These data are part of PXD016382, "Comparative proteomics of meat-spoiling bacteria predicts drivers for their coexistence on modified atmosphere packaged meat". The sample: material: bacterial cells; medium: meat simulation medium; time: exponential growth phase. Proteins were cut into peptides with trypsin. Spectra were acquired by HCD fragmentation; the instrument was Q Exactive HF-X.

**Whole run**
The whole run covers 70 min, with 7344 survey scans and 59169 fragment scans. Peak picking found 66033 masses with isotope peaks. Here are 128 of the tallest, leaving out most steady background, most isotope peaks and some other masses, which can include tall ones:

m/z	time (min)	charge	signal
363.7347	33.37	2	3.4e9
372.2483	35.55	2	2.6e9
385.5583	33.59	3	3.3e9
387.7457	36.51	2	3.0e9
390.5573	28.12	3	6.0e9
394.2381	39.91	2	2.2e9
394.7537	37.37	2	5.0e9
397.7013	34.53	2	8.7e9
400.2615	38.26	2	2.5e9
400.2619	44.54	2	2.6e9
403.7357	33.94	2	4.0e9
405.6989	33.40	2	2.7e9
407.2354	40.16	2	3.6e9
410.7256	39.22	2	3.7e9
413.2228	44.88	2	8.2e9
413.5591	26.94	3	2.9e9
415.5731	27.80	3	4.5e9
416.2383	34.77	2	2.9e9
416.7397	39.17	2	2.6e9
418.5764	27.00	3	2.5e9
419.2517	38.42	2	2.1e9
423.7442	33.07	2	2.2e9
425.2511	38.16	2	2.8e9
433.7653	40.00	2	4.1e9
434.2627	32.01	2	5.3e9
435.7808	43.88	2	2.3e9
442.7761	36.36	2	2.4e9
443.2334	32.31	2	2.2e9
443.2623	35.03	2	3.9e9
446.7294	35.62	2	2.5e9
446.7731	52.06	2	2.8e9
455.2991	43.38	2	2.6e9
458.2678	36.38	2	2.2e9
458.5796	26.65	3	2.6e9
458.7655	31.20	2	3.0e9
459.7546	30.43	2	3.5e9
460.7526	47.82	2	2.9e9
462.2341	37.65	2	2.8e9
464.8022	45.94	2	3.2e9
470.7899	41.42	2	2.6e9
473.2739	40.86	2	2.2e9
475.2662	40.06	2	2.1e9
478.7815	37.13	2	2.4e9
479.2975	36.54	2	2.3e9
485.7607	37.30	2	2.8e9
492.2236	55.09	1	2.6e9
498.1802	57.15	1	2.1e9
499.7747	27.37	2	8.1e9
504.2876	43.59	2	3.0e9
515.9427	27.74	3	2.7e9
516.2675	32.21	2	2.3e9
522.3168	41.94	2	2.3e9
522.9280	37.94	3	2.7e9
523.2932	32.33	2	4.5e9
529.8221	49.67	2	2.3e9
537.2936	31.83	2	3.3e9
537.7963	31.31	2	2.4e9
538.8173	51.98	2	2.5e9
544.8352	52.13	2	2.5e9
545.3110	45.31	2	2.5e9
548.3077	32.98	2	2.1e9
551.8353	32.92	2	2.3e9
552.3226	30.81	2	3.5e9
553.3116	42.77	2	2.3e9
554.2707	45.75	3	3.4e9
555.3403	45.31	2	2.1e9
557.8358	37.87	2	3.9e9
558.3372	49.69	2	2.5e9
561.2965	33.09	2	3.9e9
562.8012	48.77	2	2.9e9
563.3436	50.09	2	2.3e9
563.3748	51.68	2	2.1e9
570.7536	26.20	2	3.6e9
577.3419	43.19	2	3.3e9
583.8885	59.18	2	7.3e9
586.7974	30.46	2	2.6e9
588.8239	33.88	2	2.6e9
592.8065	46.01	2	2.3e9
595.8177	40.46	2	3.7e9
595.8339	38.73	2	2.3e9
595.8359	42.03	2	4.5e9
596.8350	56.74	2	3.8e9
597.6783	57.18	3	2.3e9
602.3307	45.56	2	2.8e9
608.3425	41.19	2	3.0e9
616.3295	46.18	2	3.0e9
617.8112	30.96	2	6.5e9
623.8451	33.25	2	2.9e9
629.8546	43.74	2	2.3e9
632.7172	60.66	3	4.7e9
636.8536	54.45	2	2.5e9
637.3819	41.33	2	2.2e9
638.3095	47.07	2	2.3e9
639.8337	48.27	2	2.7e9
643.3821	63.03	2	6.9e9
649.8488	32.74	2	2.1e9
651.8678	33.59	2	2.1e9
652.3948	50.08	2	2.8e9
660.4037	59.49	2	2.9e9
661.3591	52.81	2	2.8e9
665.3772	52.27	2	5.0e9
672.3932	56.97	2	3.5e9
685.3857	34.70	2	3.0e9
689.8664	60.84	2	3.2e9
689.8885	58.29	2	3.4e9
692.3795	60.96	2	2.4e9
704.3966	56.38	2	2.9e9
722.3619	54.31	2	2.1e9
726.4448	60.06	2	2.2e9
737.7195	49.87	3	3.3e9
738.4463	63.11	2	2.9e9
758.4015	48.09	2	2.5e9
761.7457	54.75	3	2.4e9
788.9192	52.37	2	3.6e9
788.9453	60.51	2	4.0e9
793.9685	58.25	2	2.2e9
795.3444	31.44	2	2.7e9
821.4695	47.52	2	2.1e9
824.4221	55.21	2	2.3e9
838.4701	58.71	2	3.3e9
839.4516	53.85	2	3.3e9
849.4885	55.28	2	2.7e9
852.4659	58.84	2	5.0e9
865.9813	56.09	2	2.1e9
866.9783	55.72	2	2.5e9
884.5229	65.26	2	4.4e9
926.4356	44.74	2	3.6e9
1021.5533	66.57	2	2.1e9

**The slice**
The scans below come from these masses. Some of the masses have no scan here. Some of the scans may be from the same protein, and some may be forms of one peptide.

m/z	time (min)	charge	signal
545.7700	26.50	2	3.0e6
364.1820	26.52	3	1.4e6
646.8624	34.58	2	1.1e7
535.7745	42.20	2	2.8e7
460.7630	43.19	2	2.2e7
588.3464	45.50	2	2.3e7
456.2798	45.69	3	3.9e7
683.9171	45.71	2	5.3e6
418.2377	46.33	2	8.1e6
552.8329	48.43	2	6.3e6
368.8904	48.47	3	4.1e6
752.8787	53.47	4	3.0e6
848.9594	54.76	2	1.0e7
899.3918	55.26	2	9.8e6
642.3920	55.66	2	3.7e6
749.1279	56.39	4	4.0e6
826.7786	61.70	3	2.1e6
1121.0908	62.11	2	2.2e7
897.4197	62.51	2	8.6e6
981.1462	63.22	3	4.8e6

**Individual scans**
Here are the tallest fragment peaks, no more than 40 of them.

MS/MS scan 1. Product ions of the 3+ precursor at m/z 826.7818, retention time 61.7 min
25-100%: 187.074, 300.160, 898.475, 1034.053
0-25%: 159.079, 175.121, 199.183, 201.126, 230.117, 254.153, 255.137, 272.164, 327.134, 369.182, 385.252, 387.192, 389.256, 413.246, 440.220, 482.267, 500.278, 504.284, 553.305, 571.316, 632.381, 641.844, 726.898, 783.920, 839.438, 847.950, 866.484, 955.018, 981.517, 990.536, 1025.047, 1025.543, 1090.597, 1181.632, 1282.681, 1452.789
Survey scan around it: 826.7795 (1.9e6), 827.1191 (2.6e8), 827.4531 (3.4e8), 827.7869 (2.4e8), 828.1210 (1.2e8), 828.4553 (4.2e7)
Best hit: none found

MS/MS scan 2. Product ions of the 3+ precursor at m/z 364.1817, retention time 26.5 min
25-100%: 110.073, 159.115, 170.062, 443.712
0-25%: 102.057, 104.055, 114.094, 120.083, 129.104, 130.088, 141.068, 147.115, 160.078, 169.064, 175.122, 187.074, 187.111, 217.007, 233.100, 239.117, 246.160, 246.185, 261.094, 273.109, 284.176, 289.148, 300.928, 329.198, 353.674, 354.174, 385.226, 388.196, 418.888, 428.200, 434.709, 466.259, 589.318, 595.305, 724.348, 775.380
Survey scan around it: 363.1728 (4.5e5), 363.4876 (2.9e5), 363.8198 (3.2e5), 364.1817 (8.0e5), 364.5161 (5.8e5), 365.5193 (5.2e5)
Best hit: SVEGEGFTHK [almost certain, 99%]
Marked peaks:
159.115  a(2)
110.073  imm H
443.712  y(8)-H2O^2
589.318  y(5)
102.057  imm E
385.226  y(3)
129.104  y(1)-H2O
120.083  imm F
187.111  b(2)
147.115  y(1)
187.074  int(EG)
169.064  int(EG-H2O)
775.380  y(7)
239.117  int(TH)
388.196  y(7)^2
130.088  y(1)-NH3
284.176  y(2)

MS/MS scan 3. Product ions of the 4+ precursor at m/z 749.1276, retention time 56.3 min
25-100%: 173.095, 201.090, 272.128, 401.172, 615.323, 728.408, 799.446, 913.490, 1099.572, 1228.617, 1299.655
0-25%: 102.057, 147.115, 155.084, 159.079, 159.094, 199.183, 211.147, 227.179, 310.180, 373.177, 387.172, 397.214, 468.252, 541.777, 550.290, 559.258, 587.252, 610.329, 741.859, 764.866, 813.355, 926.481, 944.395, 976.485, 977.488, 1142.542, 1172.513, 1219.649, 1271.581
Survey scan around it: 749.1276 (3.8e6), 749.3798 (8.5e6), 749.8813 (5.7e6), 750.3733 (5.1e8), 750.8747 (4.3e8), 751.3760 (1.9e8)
Best hit: none found

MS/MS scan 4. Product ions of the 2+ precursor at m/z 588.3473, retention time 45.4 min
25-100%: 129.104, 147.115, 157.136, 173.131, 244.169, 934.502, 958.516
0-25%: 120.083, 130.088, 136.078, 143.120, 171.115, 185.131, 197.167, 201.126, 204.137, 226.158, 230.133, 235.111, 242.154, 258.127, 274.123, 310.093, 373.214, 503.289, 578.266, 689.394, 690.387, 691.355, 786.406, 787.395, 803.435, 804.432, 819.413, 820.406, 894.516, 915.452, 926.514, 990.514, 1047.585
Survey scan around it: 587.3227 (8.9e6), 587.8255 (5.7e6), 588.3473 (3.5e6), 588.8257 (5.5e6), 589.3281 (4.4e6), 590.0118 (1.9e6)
Best hit: KISFVDELPK [almost certain, 99%]
Marked peaks:
129.104  y(1)-H2O
244.169  y(2)
934.502  y(8)
147.115  y(1)
120.083  imm F
130.088  y(1)-NH3
1047.585  y(9)
690.387  b(6)
226.158  y(2)-H2O

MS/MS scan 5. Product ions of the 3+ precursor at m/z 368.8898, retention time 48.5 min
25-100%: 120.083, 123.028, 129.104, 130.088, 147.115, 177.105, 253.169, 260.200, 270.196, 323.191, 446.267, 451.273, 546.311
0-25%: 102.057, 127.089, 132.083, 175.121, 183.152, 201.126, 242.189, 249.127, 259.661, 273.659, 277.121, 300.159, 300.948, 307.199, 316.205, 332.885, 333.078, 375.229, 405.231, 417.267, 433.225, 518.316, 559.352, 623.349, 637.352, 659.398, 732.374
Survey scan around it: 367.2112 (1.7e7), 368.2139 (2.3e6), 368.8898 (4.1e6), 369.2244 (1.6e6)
Best hit: LRFELADIK [almost certain, 99%]
Marked peaks:
546.311  b(4)
260.200  y(2)
147.115  y(1)
120.083  imm F
446.267  y(4)
253.169  b(2)-NH3
129.104  y(1)-H2O
270.196  b(2)
130.088  y(1)-NH3
518.316  a(4)
375.229  y(3)
659.398  b(5)
559.352  y(5)
417.267  b(3)
300.159  int(LAD)
249.127  int(FE-CO)
102.057  imm E
127.089  b(2)-NH3^2
242.189  y(2)-H2O
273.659  b(4)^2
277.121  int(FE)
433.225  int(RFE)

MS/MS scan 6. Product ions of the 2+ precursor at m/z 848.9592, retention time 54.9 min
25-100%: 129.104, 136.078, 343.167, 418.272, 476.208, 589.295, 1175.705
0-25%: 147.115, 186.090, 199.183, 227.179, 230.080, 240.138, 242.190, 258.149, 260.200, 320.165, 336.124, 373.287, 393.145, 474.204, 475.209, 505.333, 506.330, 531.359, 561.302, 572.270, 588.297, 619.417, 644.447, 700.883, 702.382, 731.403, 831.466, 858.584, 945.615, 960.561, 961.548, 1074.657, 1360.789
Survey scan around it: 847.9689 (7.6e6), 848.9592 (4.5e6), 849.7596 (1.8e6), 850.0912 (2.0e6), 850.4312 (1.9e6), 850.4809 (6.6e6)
Best hit: DGYGQTESTLIIGTLK via the M+1 peak [almost certain, 99%]
Marked peaks:
136.078  imm Y
129.104  y(1)-H2O
1175.705  y(11)
418.272  y(4)
531.359  y(5)
945.615  y(9)
1074.657  y(10)
242.190  y(2)-H2O
147.115  y(1)
336.124  b(3)
260.200  y(2)
1360.789  y(13)
644.447  y(6)
393.145  b(4)
858.584  y(8)

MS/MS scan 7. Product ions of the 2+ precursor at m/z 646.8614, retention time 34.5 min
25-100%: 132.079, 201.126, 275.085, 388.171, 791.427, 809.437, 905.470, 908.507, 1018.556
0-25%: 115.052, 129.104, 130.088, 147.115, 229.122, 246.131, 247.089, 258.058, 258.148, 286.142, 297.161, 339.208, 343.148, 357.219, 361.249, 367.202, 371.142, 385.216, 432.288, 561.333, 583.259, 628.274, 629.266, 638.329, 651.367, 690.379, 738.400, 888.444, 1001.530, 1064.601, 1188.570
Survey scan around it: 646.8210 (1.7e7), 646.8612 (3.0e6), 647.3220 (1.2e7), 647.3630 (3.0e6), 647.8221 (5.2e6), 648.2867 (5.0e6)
Best hit: EVGVVASPHELR [almost certain, 99%]
Marked peaks:
908.507  y(8)
809.437  y(7)
791.427  y(7)-H2O
201.126  a(2)
738.400  y(6)
651.367  y(5)
1064.601  y(10)
286.142  b(3)
367.202  b(4)-H2O
385.216  b(4)
229.122  b(2)
357.219  a(4)
258.148  a(3)

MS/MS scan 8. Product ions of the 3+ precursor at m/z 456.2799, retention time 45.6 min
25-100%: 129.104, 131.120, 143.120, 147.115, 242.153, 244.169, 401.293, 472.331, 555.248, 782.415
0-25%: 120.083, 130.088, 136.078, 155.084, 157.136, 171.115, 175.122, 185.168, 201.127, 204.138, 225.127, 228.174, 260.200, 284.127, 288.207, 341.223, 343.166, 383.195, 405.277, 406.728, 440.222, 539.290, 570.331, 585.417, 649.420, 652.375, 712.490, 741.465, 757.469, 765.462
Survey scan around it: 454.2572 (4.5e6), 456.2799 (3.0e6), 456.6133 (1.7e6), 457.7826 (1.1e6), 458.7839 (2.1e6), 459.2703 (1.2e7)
Best hit: VKPGEVGDIAILR [almost certain, 99%]
Marked peaks:
472.331  y(4)
401.293  y(3)
555.248  int(PGEVGD)
782.415  b(8)
175.122  y(1)
288.207  y(2)
757.469  y(7)
284.127  int(PGE)
585.417  y(5)
343.166  int(GEVG)
228.174  b(2)
383.195  b(8)-NH3^2
570.331  y(11)^2
440.222  int(PGEVG)

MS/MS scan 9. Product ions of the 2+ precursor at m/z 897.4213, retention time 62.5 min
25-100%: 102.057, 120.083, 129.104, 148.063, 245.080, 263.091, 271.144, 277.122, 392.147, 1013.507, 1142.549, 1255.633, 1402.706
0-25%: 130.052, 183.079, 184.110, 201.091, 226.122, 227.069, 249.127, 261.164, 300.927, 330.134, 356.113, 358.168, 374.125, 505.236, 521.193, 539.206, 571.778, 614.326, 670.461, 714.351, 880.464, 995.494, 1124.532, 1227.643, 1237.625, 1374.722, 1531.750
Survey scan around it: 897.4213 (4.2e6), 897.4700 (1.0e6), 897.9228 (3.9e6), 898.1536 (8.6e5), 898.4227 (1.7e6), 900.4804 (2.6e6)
Best hit: EAEIDRLADELFEDE [almost certain, 99%]
Marked peaks:
120.083  imm F
263.091  y(2)
1255.633  b(11)
1142.549  b(10)
277.122  int(FE)
245.080  y(2)-H2O
148.063  y(1)
1402.706  b(12)
1013.507  b(9)
102.057  a(1)
571.778  b(10)^2
539.206  y(4)
374.125  y(3)-H2O
1237.625  b(11)-H2O
1531.750  b(13)
249.127  int(FE-CO)
1124.532  b(10)-H2O
261.164  int(LF)
358.168  int(EID)
330.134  b(3)
130.052  y(1)-H2O
505.236  int(DELF)
880.464  b(8)-H2O
714.351  b(6)
201.091  b(2)
1227.643  a(11)
183.079  b(2)-H2O
995.494  b(9)-H2O
521.193  y(4)-H2O

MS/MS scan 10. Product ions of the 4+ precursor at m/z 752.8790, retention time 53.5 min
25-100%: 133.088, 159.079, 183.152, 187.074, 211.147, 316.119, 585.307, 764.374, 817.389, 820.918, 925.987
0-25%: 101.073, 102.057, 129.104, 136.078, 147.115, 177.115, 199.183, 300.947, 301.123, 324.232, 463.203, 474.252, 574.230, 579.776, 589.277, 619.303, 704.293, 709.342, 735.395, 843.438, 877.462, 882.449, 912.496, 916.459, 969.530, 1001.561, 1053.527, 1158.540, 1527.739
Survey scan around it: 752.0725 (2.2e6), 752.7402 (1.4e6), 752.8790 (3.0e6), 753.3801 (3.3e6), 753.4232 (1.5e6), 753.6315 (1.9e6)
Best hit: DAEIRPGSM(ox)GQPLLPEFTHVIDDNGQR [highly likely, 90%]
Marked peaks:
764.374  y(13)^2
925.987  y(16)^2
211.147  int(PL)
159.079  a(2)
187.074  b(2)
585.307  b(5)
820.918  y(14)^2
316.119  b(3)
183.152  int(PL-CO)
817.389  y(7)
1158.540  b(11)
474.252  y(4)
1527.739  y(13)
1053.527  y(9)
324.232  int(PLL)
916.459  y(8)
101.073  imm Q
589.277  y(5)
877.462  y(15)^2
579.776  b(11)^2
102.057  imm E

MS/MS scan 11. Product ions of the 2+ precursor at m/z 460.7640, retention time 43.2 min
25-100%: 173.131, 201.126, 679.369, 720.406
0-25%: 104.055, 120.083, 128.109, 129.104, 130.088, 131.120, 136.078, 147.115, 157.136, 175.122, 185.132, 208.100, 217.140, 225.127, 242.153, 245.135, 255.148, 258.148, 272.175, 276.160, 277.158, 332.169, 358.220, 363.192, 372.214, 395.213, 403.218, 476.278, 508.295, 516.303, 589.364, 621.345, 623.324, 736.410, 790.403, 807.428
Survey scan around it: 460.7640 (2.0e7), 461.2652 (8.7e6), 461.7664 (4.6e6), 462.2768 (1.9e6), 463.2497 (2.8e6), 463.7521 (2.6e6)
Best hit: SIMIISEK [highly likely, 90%]
Marked peaks:
173.131  a(2)
720.406  y(6)
201.126  b(2)
363.192  y(3)
476.278  y(4)
589.364  y(5)
217.140  int(IM-CO)
245.135  int(IM)
147.115  y(1)
104.055  imm M
129.104  y(1)-H2O
276.160  y(2)
332.169  b(3)
258.148  y(2)-H2O
358.220  int(IMI)
130.088  y(1)-NH3

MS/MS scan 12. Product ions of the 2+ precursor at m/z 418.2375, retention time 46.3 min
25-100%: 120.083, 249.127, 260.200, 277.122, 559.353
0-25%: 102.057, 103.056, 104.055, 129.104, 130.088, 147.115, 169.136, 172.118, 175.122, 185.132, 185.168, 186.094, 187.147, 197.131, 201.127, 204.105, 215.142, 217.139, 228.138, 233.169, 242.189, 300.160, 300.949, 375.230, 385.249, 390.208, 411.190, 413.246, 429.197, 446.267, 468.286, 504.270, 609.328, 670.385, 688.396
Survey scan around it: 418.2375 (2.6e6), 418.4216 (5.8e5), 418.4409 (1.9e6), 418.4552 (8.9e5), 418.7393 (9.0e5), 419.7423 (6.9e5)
Relative to scan 5, the neutral mass is about 269.19 Da lighter. Shared peaks include scan 5's y(1), y(2), y(3), y(4) and y(5). Shifted by that mass: scan 5's b(4) to 277.122 (b(2) here), b(5) to 390.208 (b(3) here).
Best hit: FELADIK [almost certain, 99%]
Marked peaks:
120.083  imm F
249.127  a(2)
559.353  y(5)
260.200  y(2)
277.122  b(2)
300.160  int(LAD)
147.115  y(1)
688.396  y(6)
129.104  y(1)-H2O
446.267  y(4)
375.230  y(3)
130.088  y(1)-NH3
670.385  y(6)-H2O
102.057  imm E
242.189  y(2)-H2O
390.208  b(3)
185.132  int(LA)
413.246  int(LADI)

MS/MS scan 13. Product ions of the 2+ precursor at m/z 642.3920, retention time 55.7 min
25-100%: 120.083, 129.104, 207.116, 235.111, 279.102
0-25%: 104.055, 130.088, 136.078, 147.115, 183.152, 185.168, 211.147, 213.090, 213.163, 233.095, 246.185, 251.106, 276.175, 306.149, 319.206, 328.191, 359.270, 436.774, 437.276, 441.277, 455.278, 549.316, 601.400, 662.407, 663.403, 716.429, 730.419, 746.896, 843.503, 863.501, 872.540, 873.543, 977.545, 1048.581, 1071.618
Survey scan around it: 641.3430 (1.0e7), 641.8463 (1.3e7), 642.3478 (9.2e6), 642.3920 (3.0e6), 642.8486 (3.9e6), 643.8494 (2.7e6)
Best hit: VLDLILEGANVK [almost certain, 99%]
Marked peaks:
129.104  y(1)-H2O
147.115  y(1)
328.191  b(3)
730.419  y(7)
246.185  y(2)
185.168  a(2)
130.088  y(1)-NH3
213.163  b(2)
1071.618  y(10)
843.503  y(8)
441.277  b(4)
Probably mixed in: SFANFDEIIVK [z=2] - b(2) 235.111, b(3) 306.149, y(3) 359.270, y(5) 601.400, y(6) 716.429, y(7) 863.501, y(8) 977.545, y(9) 1048.581

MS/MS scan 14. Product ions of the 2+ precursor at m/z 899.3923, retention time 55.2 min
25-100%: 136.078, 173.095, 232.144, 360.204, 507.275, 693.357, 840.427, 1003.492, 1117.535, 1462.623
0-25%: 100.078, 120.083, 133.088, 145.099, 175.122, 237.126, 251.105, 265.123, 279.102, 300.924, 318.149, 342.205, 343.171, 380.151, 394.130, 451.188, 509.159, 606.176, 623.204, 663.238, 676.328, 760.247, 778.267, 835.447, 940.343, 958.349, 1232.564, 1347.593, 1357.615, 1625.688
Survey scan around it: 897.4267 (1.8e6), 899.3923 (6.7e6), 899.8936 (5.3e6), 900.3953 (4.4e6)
Best hit: ATYDDDNYFWFQGR [almost certain, 99%]
Marked peaks:
136.078  imm Y
507.275  y(4)
840.427  y(6)
693.357  y(5)
232.144  y(2)
360.204  y(3)
1003.492  y(7)
1462.623  y(11)
173.095  b(2)
1117.535  y(8)
1347.593  y(10)
145.099  a(2)
1232.564  y(9)
318.149  b(3)-H2O
237.126  int(TY-CO)
279.102  int(YD)
175.122  y(1)
394.130  int(YDD)
1625.688  y(12)
509.159  int(YDDD)
380.151  int(TYD)
778.267  b(7)-NH3
451.188  b(4)
663.238  b(6)-H2O
958.349  b(8)
120.083  imm F
251.105  int(YD-CO)
940.343  b(8)-H2O
265.123  int(TY)
676.328  y(5)-NH3

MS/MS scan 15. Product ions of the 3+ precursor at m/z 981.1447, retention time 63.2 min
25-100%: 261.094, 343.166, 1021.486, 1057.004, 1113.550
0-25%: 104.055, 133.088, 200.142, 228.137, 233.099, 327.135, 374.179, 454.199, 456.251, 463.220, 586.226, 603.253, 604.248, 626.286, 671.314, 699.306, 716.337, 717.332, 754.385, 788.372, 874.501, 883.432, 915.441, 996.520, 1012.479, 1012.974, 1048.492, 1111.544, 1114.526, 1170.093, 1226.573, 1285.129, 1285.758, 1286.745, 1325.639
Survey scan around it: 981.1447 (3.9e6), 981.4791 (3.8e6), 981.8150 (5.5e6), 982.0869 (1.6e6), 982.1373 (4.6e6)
Best hit: MELNDLLAPDNYNIVDDIEKYNSDK [almost certain, 99%]
Marked peaks:
1021.486  y(17)^2
1057.004  y(18)^2
261.094  b(2)
1113.550  y(19)^2
343.166  int(LND)
1325.639  y(11)
233.099  a(2)
603.253  b(5)
1012.974  y(17)-NH3^2
374.179  b(3)
456.251  int(LNDL)
915.441  y(15)^2
626.286  y(5)
1048.492  y(18)-NH3^2
1111.544  y(9)
717.332  int(PDNYNI)
1170.093  y(20)^2
716.337  b(6)
463.220  y(4)
883.432  y(7)
604.248  int(PDNYN)
228.137  int(LN)
586.226  b(5)-NH3
699.306  b(6)-NH3
104.055  imm M
754.385  y(6)
1012.479  y(17)-H2O^2
996.520  y(8)
327.135  int(PDN)
200.142  int(LN-CO)

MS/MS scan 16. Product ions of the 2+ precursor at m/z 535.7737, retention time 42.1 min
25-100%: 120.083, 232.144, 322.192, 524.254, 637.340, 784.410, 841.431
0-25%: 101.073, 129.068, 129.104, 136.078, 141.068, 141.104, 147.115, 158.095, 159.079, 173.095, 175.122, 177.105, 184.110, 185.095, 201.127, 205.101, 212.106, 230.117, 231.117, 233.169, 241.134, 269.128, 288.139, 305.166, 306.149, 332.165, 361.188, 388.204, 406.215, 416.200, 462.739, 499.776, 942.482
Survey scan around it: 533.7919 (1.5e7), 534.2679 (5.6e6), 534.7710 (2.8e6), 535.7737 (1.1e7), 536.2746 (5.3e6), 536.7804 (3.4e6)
Best hit: GATGFLYEGR [almost certain, 99%]
Marked peaks:
637.340  y(5)
524.254  y(4)
841.431  y(7)
120.083  imm F
784.410  y(6)
232.144  y(2)
269.128  b(4)-H2O
361.188  y(3)
101.073  a(2)
942.482  y(8)
175.122  y(1)
129.068  b(2)
306.149  int(TGF)
136.078  imm Y
230.117  b(3)
159.079  int(TG)
462.739  y(8)-H2O^2
416.200  b(5)-H2O
288.139  int(TGF-H2O)
177.105  int(GF-CO)
212.106  b(3)-H2O
158.095  y(1)-NH3
141.068  int(TG-H2O)
205.101  int(GF)
173.095  int(AT)

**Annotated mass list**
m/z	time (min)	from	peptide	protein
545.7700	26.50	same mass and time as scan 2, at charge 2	SVEGEGFTHK	yxkD
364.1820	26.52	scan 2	SVEGEGFTHK	yxkD
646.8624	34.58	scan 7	EVGVVASPHELR	Acyl--CoA ligase (A0A1D2KGC6)
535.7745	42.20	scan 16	GATGFLYEGR	Acyl--CoA ligase (A0A1D2KGC6)
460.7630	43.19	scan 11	SIMIISEK	yxkD
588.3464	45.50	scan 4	KISFVDELPK	Acyl--CoA ligase (A0A1D2KGC6)
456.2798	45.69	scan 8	VKPGEVGDIAILR	Acyl--CoA ligase (A0A1D2KGC6)
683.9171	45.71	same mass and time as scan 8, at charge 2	VKPGEVGDIAILR	Acyl--CoA ligase (A0A1D2KGC6)
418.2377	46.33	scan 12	FELADIK	Acyl--CoA ligase (A0A1D2KGC6)
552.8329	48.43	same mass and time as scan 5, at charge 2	LRFELADIK	Acyl--CoA ligase (A0A1D2KGC6)
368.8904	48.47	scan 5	LRFELADIK	Acyl--CoA ligase (A0A1D2KGC6)
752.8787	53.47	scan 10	DAEIRPGSM(ox)GQPLLPEFTHVIDDNGQR	Acyl--CoA ligase (A0A1D2KGC6)
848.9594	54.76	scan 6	DGYGQTESTLIIGTLK via the M+1 peak	Acyl--CoA ligase (A0A1D2KGC6)
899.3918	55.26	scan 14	ATYDDDNYFWFQGR	Acyl--CoA ligase (A0A1D2KGC6)
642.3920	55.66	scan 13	VLDLILEGANVK	yxkD
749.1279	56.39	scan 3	unknown	-
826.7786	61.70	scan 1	unknown	-
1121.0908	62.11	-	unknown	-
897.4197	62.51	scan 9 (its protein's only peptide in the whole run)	EAEIDRLADELFEDE	DUF3006 domain-containing protein (A0A1D2LXT4) (rests on one peptide)
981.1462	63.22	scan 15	MELNDLLAPDNYNIVDDIEKYNSDK	Acyl--CoA ligase (A0A1D2KGC6)

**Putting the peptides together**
- Scans 2, 11 and 13: 3 peptides of Efflux transporter (yxkD, A0A1D2KND6). These scans cover residues 183-194, 196-203 and 268-277 of its 280 residues.
- Scans 4, 5, 6, 7, 8, 10, 12, 14, 15 and 16: 10 peptides of Acyl--CoA ligase (CNY62_06000, A0A1D2KGC6). These scans cover residues 1-25, 105-113, 238-247, 317-372, 403-416, 445-456 and 496-505 of its 521 residues.